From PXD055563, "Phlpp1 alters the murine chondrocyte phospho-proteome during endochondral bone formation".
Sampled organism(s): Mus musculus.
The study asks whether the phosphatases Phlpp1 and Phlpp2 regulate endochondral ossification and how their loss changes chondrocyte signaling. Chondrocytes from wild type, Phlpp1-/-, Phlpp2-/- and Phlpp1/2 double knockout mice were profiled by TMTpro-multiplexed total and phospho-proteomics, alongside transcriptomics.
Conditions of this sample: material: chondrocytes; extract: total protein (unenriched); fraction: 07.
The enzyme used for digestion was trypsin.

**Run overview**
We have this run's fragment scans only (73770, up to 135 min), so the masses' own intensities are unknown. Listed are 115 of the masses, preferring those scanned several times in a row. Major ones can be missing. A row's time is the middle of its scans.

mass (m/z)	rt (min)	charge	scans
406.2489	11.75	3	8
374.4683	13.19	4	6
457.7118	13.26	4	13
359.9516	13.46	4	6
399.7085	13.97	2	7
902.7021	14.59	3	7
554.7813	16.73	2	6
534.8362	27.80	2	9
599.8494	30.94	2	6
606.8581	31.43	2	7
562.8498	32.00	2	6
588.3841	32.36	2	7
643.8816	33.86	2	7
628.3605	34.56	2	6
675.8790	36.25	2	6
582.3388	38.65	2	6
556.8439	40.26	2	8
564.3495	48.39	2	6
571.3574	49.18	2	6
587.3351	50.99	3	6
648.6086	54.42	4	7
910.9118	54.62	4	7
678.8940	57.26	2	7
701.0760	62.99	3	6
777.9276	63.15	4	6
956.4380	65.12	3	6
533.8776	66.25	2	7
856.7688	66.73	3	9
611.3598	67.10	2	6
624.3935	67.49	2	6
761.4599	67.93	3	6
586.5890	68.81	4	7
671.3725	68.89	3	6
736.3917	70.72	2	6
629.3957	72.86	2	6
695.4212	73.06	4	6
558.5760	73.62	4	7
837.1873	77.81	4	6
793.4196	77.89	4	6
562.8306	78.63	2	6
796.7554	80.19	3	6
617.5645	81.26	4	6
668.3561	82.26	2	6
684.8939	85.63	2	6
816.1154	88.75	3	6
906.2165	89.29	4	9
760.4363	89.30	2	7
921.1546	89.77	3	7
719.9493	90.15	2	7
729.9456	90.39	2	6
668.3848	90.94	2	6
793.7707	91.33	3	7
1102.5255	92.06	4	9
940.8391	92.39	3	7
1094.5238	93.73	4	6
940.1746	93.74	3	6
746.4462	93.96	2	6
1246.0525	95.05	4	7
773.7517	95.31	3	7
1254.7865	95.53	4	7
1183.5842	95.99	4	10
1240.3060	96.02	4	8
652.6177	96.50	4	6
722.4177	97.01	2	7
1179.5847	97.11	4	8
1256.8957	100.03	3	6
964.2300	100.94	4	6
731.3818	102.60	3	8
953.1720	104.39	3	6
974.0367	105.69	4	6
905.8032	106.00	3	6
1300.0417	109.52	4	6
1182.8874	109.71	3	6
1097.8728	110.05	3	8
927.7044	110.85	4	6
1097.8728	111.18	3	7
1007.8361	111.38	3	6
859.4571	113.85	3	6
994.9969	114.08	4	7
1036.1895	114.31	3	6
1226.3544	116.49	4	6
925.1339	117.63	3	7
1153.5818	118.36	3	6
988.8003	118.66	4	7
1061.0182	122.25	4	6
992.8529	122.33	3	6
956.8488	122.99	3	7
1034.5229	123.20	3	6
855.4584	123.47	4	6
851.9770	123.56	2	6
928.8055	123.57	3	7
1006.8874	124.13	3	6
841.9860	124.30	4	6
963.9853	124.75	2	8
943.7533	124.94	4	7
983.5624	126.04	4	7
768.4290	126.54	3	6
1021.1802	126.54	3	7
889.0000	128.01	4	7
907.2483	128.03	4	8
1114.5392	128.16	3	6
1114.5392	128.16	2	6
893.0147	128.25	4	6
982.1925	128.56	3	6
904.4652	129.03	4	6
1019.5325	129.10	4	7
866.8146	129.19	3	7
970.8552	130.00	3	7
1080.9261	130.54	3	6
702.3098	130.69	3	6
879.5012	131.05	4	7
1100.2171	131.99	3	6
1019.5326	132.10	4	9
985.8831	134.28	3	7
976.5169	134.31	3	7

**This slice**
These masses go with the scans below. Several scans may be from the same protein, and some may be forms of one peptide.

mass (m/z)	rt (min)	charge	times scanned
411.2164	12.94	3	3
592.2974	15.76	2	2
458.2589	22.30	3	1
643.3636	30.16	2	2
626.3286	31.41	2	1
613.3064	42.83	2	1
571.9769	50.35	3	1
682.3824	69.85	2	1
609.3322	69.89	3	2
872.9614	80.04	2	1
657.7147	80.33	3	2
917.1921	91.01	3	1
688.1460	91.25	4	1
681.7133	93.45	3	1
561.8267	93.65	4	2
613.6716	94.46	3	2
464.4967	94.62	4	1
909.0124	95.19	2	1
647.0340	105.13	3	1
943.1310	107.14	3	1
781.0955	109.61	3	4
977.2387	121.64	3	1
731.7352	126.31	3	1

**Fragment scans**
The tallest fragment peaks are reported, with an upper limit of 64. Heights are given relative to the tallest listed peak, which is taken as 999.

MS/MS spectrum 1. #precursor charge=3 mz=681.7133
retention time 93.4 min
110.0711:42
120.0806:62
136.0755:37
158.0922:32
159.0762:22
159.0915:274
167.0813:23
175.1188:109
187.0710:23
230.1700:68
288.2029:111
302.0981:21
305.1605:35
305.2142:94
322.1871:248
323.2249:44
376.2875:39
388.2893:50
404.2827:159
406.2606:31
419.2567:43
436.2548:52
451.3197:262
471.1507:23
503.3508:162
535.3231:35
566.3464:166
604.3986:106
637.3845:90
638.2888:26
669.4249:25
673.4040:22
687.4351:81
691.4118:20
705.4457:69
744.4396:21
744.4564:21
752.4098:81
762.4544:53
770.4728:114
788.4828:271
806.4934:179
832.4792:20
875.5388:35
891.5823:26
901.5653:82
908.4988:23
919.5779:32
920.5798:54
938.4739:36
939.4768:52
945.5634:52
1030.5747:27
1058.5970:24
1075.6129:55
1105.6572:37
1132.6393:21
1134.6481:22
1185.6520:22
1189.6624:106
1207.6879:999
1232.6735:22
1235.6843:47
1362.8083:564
Possible identities: {"(tmtpro)-VVTTTLWGEDADK(tmtpro)": "99%"}
Annotation:
159.09,imm. W
788.48,b5-H2O
451.32,y1
806.49,b5
566.35,y2
503.35,b2
404.28,b1
604.40,b3
305.21,intact tag
637.38,y3
901.57,b6-H2O
687.44,b4-H2O
752.41,y4
705.45,b4
376.29,a1
1105.66,b7
938.47,y6
919.58,b6
891.58,a6
302.10,int. GED

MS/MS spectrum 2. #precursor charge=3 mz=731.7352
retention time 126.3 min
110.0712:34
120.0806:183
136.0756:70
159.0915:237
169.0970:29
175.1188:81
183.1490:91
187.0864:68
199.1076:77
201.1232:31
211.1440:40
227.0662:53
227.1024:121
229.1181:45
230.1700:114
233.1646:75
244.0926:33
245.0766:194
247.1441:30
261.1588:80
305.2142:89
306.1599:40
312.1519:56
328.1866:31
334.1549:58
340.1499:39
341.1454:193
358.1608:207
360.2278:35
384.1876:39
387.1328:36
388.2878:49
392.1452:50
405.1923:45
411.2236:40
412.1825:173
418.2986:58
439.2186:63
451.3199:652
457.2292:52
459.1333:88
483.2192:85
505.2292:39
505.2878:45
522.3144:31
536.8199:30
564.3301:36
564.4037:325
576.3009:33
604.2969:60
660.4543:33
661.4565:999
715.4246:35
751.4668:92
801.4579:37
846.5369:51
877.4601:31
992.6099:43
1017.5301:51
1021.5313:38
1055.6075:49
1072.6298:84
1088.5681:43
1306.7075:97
Possible identities: {"EDLVFIFWAPENAPLK(tmtpro)": "99%"}
Annotation:
661.46,y3
451.32,y1
564.40,y2
159.09,imm. W
358.16,b3
245.08,b2
341.15,int. PEN
120.08,imm. F
412.18,int. APEN
227.10,int. PE
183.15,int. PL-CO
305.21,intact tag
1072.63,y7
261.16,int. FI
199.11,int. PE-CO
233.16,int. FI-CO
439.22,b4-H2O
604.30,b5
334.15,int. FW
227.07,b2-H2O
457.23,b4
846.54,y5
1055.61,y7-NH3
405.19,int. FWA
229.12,int. DL
306.16,int. FW-CO
211.14,int. PL
340.15,b3-H2O
360.23,int. LVF
576.30,a5
244.09,int. EN
201.12,int. DL-CO
328.19,int. DLV
247.14,int. VF
536.82,y7^2
169.10,int. AP

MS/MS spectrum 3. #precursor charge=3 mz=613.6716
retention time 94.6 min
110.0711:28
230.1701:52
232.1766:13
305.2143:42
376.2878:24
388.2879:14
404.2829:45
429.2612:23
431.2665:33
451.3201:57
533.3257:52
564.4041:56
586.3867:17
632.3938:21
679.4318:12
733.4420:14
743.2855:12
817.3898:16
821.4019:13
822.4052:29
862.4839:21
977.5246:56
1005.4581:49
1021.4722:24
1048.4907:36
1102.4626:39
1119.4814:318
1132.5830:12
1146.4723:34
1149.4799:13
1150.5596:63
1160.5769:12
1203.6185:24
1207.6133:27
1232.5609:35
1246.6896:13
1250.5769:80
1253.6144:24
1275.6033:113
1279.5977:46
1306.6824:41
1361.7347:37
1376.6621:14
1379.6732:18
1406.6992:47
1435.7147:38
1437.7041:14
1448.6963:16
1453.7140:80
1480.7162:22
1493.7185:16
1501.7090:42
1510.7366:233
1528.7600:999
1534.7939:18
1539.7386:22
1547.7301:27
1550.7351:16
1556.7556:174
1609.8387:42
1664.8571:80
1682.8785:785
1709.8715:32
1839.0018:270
Possible identities: none found

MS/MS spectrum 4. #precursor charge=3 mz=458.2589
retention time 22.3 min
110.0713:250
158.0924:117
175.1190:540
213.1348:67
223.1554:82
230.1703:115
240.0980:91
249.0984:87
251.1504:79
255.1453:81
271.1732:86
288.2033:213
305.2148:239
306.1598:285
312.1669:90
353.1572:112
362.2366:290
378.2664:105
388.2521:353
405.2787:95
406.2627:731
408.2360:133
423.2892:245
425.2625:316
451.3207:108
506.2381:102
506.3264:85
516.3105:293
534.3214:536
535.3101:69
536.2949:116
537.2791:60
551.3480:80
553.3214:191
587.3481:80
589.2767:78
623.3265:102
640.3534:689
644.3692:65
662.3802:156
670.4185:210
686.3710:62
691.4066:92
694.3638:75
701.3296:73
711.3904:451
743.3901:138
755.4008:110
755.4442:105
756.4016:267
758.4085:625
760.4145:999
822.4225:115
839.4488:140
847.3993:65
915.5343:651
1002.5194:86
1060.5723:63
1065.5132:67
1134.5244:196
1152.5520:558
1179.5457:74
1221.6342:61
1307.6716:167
Possible identities: {"(tmtpro)-TQQASQHIR": "99%"}
Annotation:
406.26,b1
640.35,y5
175.12,y1
534.32,b2
711.39,y6
425.26,y3
516.31,b2-H2O
110.07,imm. H
305.21,intact tag
288.20,y2
553.32,y4
662.38,b3
839.45,y7
408.24,y3-NH3
158.09,y1-NH3
536.29,y4-NH3
822.42,y7-NH3
353.16,int. SQH
378.27,a1
623.33,y5-NH3
312.17,y5-NH3^2
506.33,a2
223.16,int. HI-CO
251.15,int. HI
694.36,y6-NH3
535.31,y4-H2O
213.13,y3^2
644.37,b3-H2O

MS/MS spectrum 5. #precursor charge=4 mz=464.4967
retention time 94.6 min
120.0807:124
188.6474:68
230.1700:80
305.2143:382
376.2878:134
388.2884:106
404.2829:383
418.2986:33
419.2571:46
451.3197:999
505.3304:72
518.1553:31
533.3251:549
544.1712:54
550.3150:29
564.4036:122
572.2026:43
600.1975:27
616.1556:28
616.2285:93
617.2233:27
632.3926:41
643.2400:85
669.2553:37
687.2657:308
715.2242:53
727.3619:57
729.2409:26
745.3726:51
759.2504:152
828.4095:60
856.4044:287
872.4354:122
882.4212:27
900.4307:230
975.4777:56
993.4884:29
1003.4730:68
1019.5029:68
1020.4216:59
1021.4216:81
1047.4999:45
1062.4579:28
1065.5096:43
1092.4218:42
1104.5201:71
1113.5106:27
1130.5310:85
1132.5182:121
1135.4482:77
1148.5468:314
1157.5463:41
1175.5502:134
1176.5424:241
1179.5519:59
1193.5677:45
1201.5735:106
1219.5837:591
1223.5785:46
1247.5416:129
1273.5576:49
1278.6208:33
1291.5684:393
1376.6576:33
Possible identities: {"(tmtpro)-VEVTEFEDIK(tmtpro) and a calcium ion in place of two protons (+37.947 Da), position not fixed by the fragments": "90%"}
Annotation:
451.32,y1
533.33,b2
1291.57,b8
404.28,b1
305.21,intact tag
1148.55,a7
1176.54,b7
900.43,b5
376.29,a1
120.08,imm. F
564.40,y2
872.44,a5
505.33,a2
1104.52,y6-H2O
1019.50,a6
1273.56,b8-H2O
1223.58,y7
1047.50,b6
632.39,b3
882.42,b5-H2O

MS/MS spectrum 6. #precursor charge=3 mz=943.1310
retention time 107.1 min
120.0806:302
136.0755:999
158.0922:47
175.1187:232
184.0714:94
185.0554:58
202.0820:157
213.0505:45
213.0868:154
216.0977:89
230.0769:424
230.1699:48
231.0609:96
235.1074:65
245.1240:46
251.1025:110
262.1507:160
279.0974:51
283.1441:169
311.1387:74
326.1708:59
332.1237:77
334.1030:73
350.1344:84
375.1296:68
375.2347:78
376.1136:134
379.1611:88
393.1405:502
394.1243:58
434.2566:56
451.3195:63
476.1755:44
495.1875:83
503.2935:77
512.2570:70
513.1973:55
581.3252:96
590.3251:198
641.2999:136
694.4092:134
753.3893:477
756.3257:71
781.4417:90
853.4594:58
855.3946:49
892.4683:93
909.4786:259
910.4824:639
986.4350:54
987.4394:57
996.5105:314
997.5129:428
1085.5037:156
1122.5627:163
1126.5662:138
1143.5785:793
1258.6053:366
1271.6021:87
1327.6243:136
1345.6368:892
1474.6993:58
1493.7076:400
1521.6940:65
Possible identities: {"(tmtpro)-EFLSEPDLASYSVVMVDEAHER": "99%"}
Annotation:
136.08,imm. Y
910.48,b5
120.08,imm. F
175.12,y1
1122.56,b7
1085.50,y9
641.30,y5
694.41,b3
581.33,b2
892.47,b5-H2O
781.44,b4
1271.60,y11
756.33,y6
512.26,y4
1521.69,y13
326.17,int. PDL
987.44,y8+i
434.26,b1
986.44,y8
855.39,y7
158.09,y1-NH3

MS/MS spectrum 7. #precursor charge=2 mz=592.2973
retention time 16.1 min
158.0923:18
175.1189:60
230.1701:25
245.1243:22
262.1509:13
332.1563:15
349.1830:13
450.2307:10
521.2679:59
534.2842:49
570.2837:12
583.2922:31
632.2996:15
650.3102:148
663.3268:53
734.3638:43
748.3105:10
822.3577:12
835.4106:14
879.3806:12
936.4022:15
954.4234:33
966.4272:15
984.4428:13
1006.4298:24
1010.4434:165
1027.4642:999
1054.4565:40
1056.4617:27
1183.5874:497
Possible identities: {"(tmtpro)-GGDEATSSR": "99%"}
Annotation:
1183.59,precursor
650.31,y6
175.12,y1
521.27,y5
663.33,b4
534.28,b3
734.36,b5
583.29,precursor-H2O^2
245.12,y2-NH3
158.09,y1-NH3
332.16,y3-NH3
632.30,y6-H2O
835.41,b6
262.15,y2
349.18,y3
822.36,y8
450.23,y4
748.31,y7-NH3

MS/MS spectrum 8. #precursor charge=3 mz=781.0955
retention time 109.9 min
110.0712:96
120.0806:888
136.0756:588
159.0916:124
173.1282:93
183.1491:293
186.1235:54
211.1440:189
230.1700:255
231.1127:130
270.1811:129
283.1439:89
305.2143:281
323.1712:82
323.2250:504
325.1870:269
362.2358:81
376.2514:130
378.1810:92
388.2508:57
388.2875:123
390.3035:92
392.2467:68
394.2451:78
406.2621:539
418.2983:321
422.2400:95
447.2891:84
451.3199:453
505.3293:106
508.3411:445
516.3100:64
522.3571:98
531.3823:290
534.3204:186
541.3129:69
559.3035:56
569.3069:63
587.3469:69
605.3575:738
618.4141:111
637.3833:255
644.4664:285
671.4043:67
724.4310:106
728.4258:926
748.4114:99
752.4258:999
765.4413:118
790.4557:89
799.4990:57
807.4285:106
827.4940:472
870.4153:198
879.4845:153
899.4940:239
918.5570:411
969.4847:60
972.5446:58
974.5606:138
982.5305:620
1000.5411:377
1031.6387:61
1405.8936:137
Possible identities: {"(tmtpro)-AASAFFTYVSLNQEGK(tmtpro)": "99%"}
Annotation:
752.43,b5
120.08,imm. F
605.36,b4
982.53,b7-H2O
136.08,imm. Y
451.32,y1
508.34,y2
1000.54,b7
305.21,intact tag
637.38,y3
899.49,b6
534.32,b3
879.48,y5
974.56,y6-H2O
376.25,b1
765.44,y4
724.43,a5
748.41,y4-NH3
447.29,b2
587.35,b4-H2O
516.31,b3-H2O
972.54,a7

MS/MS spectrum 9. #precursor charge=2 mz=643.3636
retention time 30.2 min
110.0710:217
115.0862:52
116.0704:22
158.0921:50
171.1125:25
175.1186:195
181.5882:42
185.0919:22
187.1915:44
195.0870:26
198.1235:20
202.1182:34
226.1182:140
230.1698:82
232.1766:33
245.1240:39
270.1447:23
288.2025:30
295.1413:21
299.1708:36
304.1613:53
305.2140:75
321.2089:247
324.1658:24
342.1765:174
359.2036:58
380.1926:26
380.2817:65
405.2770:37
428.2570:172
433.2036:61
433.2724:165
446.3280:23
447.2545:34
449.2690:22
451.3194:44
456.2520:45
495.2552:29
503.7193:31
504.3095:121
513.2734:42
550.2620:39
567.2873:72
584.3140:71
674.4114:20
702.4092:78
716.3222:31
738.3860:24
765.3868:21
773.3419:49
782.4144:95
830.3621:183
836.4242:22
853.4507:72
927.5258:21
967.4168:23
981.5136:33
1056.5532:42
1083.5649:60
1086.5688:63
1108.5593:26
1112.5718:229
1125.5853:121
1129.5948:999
Possible identities: {"(tmtpro)-QAPTPQPSR": "98%"}
Annotation:
175.12,y1
342.18,y3-NH3
433.27,b1
504.31,b2
782.41,y7
702.41,b4
305.21,intact tag
853.45,y8
567.29,y5-NH3
584.31,y5
359.20,y3
158.09,y1-NH3
245.12,y2-NH3
405.28,a1
270.14,int. APT
836.42,y8-NH3
927.53,b6
765.39,y7-NH3
674.41,a4

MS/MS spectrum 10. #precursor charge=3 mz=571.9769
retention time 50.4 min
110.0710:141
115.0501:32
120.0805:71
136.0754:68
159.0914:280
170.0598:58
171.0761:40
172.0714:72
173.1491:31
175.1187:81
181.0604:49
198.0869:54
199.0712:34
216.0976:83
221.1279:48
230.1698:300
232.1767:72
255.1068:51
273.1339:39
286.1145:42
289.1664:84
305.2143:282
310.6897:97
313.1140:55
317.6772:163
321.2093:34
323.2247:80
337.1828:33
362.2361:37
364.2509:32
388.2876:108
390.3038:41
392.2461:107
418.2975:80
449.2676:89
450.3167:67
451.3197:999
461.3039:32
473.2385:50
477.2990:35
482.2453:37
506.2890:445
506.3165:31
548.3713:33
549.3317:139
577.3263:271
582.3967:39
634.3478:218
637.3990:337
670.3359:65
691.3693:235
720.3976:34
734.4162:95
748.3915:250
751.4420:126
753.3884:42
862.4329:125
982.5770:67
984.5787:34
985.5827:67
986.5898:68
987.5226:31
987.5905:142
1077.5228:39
Possible identities: {"(tmtpro)-SGGAGGGNTNWK(tmtpro)": "99%"}
Annotation:
451.32,y1
506.29,b3
637.40,y2
305.21,intact tag
159.09,imm. W
577.33,b4
748.39,b7
691.37,b6
634.35,b5
549.33,a4
751.44,y3
862.43,b8
392.25,b1
310.69,y2-NH3^2
734.42,y3-NH3
449.27,b2
216.10,int. NT
172.07,int. GN
198.09,int. NT-H2O
286.11,int. GGGN
1077.52,b10
720.40,a7
115.05,int. GG
364.25,a1

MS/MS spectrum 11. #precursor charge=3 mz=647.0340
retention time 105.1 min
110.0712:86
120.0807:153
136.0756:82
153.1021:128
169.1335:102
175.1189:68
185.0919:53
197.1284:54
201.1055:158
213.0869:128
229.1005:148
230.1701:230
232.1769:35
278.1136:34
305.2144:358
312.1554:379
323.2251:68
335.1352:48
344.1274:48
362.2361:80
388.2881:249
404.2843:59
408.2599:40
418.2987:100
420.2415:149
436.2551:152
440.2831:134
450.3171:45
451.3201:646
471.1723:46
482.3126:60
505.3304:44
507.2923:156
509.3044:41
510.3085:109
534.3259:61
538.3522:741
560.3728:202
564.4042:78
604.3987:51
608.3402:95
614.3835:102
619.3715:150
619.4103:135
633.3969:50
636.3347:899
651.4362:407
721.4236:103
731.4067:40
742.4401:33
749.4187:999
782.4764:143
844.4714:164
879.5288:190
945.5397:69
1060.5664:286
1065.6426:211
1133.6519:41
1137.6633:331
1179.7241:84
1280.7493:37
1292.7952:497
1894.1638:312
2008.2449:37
Possible identities: {"(tmtpro)-MAELPVDPMLSK(tmtpro)": "99%"}
Annotation:
749.42,b4
636.33,b3
538.35,y2
451.32,y1
651.44,y3
312.16,int. PVD
305.21,intact tag
1060.57,b7
879.53,y5
201.11,int. PM-CO
507.29,b2
436.26,b1
229.10,int. PM
782.48,y4
213.09,int. DP
721.42,a4
169.13,int. PV-CO
608.34,a3
945.54,b6
197.13,int. PV
185.09,int. DP-CO
344.13,int. DPM
731.41,b4-H2O
408.26,a1

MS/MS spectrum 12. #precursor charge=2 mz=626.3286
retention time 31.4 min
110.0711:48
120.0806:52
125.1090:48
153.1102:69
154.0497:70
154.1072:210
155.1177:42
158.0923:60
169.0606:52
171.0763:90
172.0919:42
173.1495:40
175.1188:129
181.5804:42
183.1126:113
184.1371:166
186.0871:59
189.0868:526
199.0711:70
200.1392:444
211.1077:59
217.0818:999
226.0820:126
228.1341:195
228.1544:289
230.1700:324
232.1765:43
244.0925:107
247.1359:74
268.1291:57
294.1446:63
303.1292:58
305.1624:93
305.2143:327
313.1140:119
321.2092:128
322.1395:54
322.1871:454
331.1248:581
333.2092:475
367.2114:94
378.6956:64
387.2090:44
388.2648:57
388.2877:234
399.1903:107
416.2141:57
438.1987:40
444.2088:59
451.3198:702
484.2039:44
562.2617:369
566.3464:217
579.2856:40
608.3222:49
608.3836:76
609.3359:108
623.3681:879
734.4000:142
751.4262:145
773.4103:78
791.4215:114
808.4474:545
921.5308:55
Possible identities: {"SENLGQGDK(tmtpro)": "99%"}
Annotation:
217.08,b2
623.37,y3
451.32,y1
331.12,b3
808.45,y5
189.09,a2
200.14,int. NL-CO
305.21,intact tag
566.35,y2
228.13,int. NL
751.43,y4
734.40,y4-NH3
226.08,int. EN-H2O
313.11,b3-H2O
791.42,y5-NH3
244.09,int. EN
367.21,y4-H2O^2
199.07,b2-H2O
158.09,int. GQ-CO
186.09,int. GQ
444.21,b4
303.13,a3
416.21,a4
921.53,y6
484.20,b5-NH3

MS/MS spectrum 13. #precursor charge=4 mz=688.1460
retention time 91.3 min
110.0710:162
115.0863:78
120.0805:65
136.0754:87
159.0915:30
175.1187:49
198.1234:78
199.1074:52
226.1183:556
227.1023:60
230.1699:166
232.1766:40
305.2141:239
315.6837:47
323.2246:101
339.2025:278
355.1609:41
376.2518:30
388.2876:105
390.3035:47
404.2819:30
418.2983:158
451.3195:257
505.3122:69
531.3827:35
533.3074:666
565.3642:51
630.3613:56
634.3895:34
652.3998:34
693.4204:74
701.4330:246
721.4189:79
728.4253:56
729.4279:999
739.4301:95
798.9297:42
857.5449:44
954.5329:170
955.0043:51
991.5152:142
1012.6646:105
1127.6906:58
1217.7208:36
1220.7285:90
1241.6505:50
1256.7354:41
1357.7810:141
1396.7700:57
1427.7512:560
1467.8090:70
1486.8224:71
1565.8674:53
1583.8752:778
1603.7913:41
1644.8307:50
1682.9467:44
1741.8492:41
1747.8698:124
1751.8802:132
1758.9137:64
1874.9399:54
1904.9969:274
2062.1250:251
Possible identities: {"(tmtpro)-PMPVPQLVPETEDEK(tmtpro)K(tmtpro)": "99%"}
Annotation:
729.43,b4
1583.88,y8
533.31,b2
339.20,int. PQL
451.32,y1
701.43,a4
305.21,intact tag
954.53,b6
1357.78,y6
1012.66,y3
1486.82,y7
505.31,a2
1127.69,y4
630.36,b3
1565.87,y8-H2O
1682.95,y9
1256.74,y5
634.39,int. PVPQLV

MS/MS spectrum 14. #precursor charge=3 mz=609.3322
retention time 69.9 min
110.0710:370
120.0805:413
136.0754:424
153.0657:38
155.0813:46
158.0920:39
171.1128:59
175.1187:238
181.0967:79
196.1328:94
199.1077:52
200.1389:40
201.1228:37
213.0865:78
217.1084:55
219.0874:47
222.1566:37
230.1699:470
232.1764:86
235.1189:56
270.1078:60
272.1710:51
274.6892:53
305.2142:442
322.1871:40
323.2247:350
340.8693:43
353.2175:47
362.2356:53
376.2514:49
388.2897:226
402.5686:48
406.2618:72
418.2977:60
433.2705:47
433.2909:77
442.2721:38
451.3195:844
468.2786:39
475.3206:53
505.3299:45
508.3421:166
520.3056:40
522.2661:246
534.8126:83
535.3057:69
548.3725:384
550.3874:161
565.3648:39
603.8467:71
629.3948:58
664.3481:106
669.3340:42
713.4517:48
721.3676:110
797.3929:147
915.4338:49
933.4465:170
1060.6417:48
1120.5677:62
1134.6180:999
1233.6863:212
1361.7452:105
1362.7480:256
Possible identities: {"(tmtpro)-TEEGPDPTFPK(tmtpro)": "99%"}
Annotation:
451.32,y1
305.21,intact tag
120.08,imm. F
548.37,y2
933.45,b6
721.37,b4
664.35,b3
406.26,b1
535.31,b2
270.11,int. GPD
274.69,y2^2
915.43,b6-H2O

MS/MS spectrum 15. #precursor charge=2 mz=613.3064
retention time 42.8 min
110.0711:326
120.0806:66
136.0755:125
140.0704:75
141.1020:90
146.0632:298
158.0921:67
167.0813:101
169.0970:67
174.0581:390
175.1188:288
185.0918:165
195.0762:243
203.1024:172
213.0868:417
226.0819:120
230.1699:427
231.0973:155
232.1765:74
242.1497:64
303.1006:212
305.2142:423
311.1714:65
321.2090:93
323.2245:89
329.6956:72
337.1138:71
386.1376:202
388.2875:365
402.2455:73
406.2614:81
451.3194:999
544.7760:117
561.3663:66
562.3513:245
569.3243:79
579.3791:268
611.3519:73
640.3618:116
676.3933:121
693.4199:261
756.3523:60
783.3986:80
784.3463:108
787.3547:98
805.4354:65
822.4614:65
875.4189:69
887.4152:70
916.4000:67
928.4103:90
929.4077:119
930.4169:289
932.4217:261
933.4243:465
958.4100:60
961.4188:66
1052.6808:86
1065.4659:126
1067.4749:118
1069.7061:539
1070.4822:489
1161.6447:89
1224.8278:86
Possible identities: {"(ac)-METENQK(tmtpro)": "99%"}
Annotation:
451.32,y1
305.21,intact tag
174.06,b1
146.06,a1
579.38,y2
693.42,y3
562.35,y2-NH3
303.10,b2
386.14,b3-H2O
676.39,y3-NH3
561.37,y2-H2O
805.44,y4-NH3
822.46,y4

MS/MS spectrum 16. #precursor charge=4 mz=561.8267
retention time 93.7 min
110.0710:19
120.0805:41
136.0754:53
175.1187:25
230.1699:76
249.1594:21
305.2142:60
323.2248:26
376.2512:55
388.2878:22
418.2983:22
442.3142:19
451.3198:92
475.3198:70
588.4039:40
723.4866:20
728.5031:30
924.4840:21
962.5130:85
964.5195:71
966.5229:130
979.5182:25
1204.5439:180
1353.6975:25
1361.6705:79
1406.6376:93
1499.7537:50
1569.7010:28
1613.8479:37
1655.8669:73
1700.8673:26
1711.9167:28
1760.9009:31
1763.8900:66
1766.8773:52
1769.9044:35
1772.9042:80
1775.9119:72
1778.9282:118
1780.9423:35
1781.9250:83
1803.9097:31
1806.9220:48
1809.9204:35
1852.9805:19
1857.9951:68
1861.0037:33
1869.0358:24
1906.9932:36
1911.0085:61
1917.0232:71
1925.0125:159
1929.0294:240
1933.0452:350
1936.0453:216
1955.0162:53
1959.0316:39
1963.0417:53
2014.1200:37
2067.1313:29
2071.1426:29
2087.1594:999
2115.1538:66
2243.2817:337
Possible identities: {"(tmtpro)-AVLFC(cam)LSEDK(tmtpro)K(tmtpro) with a sodium ion in place of a proton (+21.982 Da); the site is not settled": "40%"}
Annotation:
451.32,y1
1361.67,b9
475.32,b2
305.21,intact tag
376.25,b1
120.08,imm. F
588.40,b3
1869.04,y10
442.31,y2^2

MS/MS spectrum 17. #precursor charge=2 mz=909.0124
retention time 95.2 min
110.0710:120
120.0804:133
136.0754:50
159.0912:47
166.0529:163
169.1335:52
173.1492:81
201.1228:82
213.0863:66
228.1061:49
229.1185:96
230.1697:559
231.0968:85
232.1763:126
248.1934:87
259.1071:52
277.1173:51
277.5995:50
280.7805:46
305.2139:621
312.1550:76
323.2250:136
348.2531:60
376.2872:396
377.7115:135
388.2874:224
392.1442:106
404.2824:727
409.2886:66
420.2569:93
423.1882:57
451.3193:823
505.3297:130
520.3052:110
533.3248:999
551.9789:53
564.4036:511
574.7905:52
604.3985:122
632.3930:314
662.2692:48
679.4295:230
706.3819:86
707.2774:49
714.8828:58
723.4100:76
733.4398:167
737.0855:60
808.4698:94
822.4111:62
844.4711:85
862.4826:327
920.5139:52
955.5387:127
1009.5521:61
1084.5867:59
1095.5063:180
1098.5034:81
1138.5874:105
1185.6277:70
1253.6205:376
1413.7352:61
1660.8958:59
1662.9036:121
Compared with scan 5, the neutral mass is about 37.95 Da lighter. Shared peaks include that scan's b1, b2, b3, y1 and y2. Shifted by that mass: that scan's b5 to 862.48, b6 to 1009.55, b7 to 1138.59, b8 to 1253.62, y7 to 1185.63.
Possible identities: {"(tmtpro)-VEVTEFEDIK(tmtpro)": "99%"}
Annotation:
533.32,b2
451.32,y1
404.28,b1
305.21,intact tag
564.40,y2
376.29,a1
1253.62,b8
862.48,b5
632.39,b3
679.43,y3
733.44,b4
120.08,imm. F
505.33,a2
955.54,y5
604.40,a3
392.14,int. FED
1138.59,b7
229.12,int. EV
808.47,y4
844.47,b5-H2O
231.10,int. TE
201.12,int. VT
1185.63,y7
213.09,int. TE-H2O
1413.74,y9
1009.55,b6
1084.59,y6
259.11,int. EF-H2O
277.12,int. EF

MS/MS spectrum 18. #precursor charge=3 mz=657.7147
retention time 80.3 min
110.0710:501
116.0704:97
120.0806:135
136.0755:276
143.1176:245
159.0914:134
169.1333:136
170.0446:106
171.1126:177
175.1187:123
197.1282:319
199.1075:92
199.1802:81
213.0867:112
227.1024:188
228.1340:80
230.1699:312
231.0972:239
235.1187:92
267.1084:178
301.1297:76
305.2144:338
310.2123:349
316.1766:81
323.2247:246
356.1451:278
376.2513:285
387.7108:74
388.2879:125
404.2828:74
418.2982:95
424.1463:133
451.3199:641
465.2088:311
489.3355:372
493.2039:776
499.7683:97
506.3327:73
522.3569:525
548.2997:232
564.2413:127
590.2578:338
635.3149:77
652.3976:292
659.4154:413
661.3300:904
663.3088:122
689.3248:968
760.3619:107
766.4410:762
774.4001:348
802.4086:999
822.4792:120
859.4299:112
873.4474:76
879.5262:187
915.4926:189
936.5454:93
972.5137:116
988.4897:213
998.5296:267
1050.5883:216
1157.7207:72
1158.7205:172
Possible identities: {"(tmtpro)-ALYNLGNVYHAK(tmtpro)": "85%", "(tmtpro)-ALYNIGNVYHAK(tmtpro)": "10%"}
These differ only by I and L, which have the same mass.
Annotation (first sequence):
766.44,b4
451.32,y1
522.36,y2
110.07,imm. H
659.42,y3
489.34,b2
305.21,intact tag
652.40,b3
376.25,b1
136.08,imm. Y
1050.59,b7
879.53,b5
822.48,y4
936.55,b6

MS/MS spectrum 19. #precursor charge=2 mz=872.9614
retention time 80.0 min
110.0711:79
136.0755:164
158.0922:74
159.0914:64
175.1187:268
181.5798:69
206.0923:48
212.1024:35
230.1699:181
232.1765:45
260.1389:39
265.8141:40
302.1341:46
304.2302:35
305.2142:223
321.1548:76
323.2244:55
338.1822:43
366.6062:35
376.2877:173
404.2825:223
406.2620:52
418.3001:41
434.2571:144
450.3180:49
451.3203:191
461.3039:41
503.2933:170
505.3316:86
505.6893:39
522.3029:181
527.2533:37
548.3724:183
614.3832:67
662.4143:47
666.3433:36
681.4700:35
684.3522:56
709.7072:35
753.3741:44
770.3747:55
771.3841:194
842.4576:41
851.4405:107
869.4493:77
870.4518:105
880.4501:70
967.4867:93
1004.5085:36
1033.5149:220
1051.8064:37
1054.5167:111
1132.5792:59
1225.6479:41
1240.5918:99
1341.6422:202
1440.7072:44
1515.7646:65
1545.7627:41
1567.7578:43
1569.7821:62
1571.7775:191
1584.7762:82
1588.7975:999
Possible identities: {"(tmtpro)-VTWSSGATEAIYR": "99%"}
Annotation:
175.12,y1
305.21,intact tag
404.28,b1
1341.64,y12
522.30,y4
376.29,a1
136.08,imm. Y
1054.52,y10
1240.59,y11
967.49,y9
505.33,b2
321.15,y2-NH3
158.09,y1-NH3
880.45,y8
159.09,imm. W
302.13,int. ATE
338.18,y2
Probably co-isolated: (tmtpro)-ESYSVYVYK(tmtpro), 2+, precursor 873.48. Ions: y1 451.32, y2 614.38, b3 684.35, b4 771.38, b5 870.45, b6 1033.51, b7 1132.58

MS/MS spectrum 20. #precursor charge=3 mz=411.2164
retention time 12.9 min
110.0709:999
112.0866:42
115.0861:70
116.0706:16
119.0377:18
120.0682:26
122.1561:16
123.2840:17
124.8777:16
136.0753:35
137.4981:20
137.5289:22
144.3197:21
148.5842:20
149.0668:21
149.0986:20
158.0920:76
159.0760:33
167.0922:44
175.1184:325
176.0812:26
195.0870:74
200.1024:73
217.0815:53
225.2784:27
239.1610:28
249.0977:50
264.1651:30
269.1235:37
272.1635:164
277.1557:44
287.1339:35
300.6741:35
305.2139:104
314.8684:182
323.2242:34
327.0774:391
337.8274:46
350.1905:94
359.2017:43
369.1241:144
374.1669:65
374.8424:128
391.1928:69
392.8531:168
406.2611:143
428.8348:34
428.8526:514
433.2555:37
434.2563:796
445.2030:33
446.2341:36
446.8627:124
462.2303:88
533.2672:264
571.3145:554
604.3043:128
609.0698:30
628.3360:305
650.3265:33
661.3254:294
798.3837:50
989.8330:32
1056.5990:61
Possible identities: {"(tmtpro)-EHGAAASER": "99%"}
Annotation:
110.07,imm. H
434.26,b1
571.31,b2
175.12,y1
628.34,b3
661.33,y7
533.27,y5
406.26,a1
604.30,y6
305.21,intact tag
350.19,b4^2
462.23,y4
158.09,y1-NH3
195.09,int. HG
200.10,int. GAA
391.19,y3
374.17,y3-NH3
217.08,int. SE
798.38,y8
277.16,b2-H2O^2
167.09,int. HG-CO
112.09,imm. R-NH3
287.13,y2-NH3
445.20,y4-NH3
159.08,int. AS

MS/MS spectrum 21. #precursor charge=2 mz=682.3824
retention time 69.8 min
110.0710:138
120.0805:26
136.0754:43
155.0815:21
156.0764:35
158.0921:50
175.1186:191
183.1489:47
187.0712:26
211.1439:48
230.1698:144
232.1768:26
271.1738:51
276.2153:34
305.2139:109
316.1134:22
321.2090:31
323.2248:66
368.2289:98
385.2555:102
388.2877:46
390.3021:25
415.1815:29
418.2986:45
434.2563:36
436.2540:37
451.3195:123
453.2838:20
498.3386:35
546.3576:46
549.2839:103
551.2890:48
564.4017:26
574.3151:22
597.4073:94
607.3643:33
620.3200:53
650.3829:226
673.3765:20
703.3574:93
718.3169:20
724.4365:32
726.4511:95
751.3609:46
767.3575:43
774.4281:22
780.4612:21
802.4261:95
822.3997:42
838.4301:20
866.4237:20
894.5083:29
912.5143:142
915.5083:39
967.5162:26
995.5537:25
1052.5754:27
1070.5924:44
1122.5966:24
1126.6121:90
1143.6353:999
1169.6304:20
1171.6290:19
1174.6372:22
Possible identities: {"(tmtpro)-M(ox)GEEVIPLR": "99%"}
Annotation:
650.38,precursor-CH4SO^2
175.12,y1
912.51,y8
305.21,intact tag
385.26,y3
368.23,y3-NH3
726.45,y6
802.43,b5-CH4SO
597.41,y5
703.36,b4-CH4SO
271.17,y2-NH3
158.09,y1-NH3
767.36,b4
915.51,b6-CH4SO
498.34,y4
894.51,y8-H2O
415.18,int. GEEV
574.32,b3-CH4SO
316.11,int. GEE
673.38,precursor-H2O^2
866.42,b5
838.43,a5
1171.63,b8-H2O

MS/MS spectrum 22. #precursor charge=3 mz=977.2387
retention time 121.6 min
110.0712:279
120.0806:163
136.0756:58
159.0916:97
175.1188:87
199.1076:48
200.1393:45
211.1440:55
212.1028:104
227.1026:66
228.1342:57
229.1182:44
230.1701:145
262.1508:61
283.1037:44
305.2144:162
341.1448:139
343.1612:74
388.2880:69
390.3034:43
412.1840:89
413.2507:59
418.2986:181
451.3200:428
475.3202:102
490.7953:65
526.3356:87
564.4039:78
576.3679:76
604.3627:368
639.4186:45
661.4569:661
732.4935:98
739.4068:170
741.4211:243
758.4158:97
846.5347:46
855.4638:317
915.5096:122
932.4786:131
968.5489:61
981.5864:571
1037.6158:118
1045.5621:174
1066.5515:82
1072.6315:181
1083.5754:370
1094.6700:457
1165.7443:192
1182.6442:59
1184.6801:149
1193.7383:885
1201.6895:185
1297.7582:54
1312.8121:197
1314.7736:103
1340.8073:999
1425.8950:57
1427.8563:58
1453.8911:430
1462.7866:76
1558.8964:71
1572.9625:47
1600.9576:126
Relative to scan 2, the neutral mass is about 736.51 Da heavier. Shared peaks include scan 2's y1, y2, y3, y5 and y7. Shifted by that mass: that scan's b2 to 981.59 (b3 here), b3 to 1094.67 (b4 here), b4 to 1193.74 (b5 here), b5 to 1340.81 (b6 here).
Possible identities: {"(tmtpro)-K(tmtpro)EDLVFIFWAPENAPLK(tmtpro)": "99%"}
Annotation:
1340.81,b6
1193.74,b5
661.46,y3
981.59,b3
1094.67,b4
1453.89,b7
451.32,y1
1312.81,a6
1165.74,a5
1072.63,y7
120.08,imm. F
305.21,intact tag
341.14,int. PEN
1600.96,b8
732.49,y4
159.09,imm. W
412.18,int. APEN
564.40,y2
227.10,int. PE
1425.90,a7
211.14,int. PL
199.11,int. PE-CO
1572.96,a8
846.53,y5
229.12,int. DL

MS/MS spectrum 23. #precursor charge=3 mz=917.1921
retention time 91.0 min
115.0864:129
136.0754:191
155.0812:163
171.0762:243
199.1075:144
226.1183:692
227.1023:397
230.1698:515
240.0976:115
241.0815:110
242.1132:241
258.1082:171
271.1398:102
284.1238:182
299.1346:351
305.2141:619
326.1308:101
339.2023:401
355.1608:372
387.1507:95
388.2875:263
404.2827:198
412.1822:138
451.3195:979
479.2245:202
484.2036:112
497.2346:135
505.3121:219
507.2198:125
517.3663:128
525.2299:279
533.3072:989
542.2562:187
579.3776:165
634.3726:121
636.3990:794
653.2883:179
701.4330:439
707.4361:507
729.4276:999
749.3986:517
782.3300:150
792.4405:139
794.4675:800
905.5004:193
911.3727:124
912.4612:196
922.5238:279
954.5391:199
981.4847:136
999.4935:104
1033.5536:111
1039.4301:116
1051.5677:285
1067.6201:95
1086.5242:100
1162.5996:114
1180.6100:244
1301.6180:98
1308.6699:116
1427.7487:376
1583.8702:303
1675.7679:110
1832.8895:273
Same neutral mass as scan 13, in a different charge state and at about the same time. Shared peaks include that scan's b2, b4, b6, y1 and y8.
Possible identities: {"(tmtpro)-PMPVPQLVPETEDEK(tmtpro)K(tmtpro)": "85%"}
Annotation:
729.43,b4
533.31,b2
451.32,y1
305.21,intact tag
701.43,a4
339.20,int. PQL
1583.87,y8
505.31,a2
954.54,b6
792.44,y8^2
1067.62,b7

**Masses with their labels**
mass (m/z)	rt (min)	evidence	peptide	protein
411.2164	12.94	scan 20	(tmtpro)-EHGAAASER	Rbm27
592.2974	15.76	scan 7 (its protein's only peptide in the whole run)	(tmtpro)-GGDEATSSR	Arhgap18 (rests on one peptide)
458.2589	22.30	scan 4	(tmtpro)-TQQASQHIR	Larp7
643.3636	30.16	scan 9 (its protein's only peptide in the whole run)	(tmtpro)-QAPTPQPSR	Custos (rests on one peptide)
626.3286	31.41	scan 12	SENLGQGDK(tmtpro)	Rpa1
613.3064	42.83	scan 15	(ac)-METENQK(tmtpro)	Larp7
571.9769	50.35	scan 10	(tmtpro)-SGGAGGGNTNWK(tmtpro)	Rpa1
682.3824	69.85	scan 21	(tmtpro)-M(ox)GEEVIPLR	Larp7
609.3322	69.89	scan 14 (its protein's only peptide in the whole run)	(tmtpro)-TEEGPDPTFPK(tmtpro)	Col6a2 (rests on one peptide)
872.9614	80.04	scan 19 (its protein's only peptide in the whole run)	(tmtpro)-VTWSSGATEAIYR	Sh3pxd2b (rests on one peptide)
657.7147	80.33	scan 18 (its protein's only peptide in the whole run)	(tmtpro)-ALYNLGNVYHAK(tmtpro)	Gpsm2 (or a close relative) (rests on one peptide)
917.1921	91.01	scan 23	(tmtpro)-PMPVPQLVPETEDEK(tmtpro)K(tmtpro)	Acot7
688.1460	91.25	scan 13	(tmtpro)-PMPVPQLVPETEDEK(tmtpro)K(tmtpro)	Acot7
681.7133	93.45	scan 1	(tmtpro)-VVTTTLWGEDADK(tmtpro)	Rpa1
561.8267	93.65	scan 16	(tmtpro)-AVLFC(cam)LSEDK(tmtpro)K(tmtpro) plus a sodium ion in place of a proton (+21.982 Da), site not determined (only a guess)	Cfl1, if the peptide is right
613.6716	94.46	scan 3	unassigned	-
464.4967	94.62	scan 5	(tmtpro)-VEVTEFEDIK(tmtpro) and a calcium ion in place of two protons (+37.947 Da), position not fixed by the fragments	Set
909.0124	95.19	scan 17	(tmtpro)-VEVTEFEDIK(tmtpro)	Set
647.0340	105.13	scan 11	(tmtpro)-MAELPVDPMLSK(tmtpro)	Dhx16
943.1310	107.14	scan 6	(tmtpro)-EFLSEPDLASYSVVMVDEAHER	Dhx16
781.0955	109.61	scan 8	(tmtpro)-AASAFFTYVSLNQEGK(tmtpro)	Acot7
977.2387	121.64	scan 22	(tmtpro)-K(tmtpro)EDLVFIFWAPENAPLK(tmtpro)	Cfl1
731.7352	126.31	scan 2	EDLVFIFWAPENAPLK(tmtpro)	Cfl1

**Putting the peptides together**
- Scans 1, 10 and 12: 3 peptides of Replication protein A 70 kDa DNA-binding subunit (Rpa1, Q8VEE4). These scans cover residues 364-376, 441-452 and 459-467 of its 623 residues.
- Scans 2 and 22: 2 peptides of Cofilin-1 (Cfl1, P18760). These scans cover residues 96-112 of its 166 residues. Scan 16 may belong here too.
- Scans 4, 15 and 21: 3 peptides of La-related protein 7 (Larp7, Q05CL8). These scans cover residues 1-7, 365-373 and 557-565 of its 570 residues.
- Scans 6 and 11: 2 peptides of Pre-mRNA-splicing factor ATP-dependent RNA helicase DHX16 (Dhx16, Q921Y1). These scans cover residues 507-528 and 818-829 of its 1044 residues.
- Scans 8, 13 and 23: 2 peptides of Cytosolic acyl coenzyme A thioester hydrolase (Acot7, Q91V12). These scans cover residues 326-357 of its 381 residues.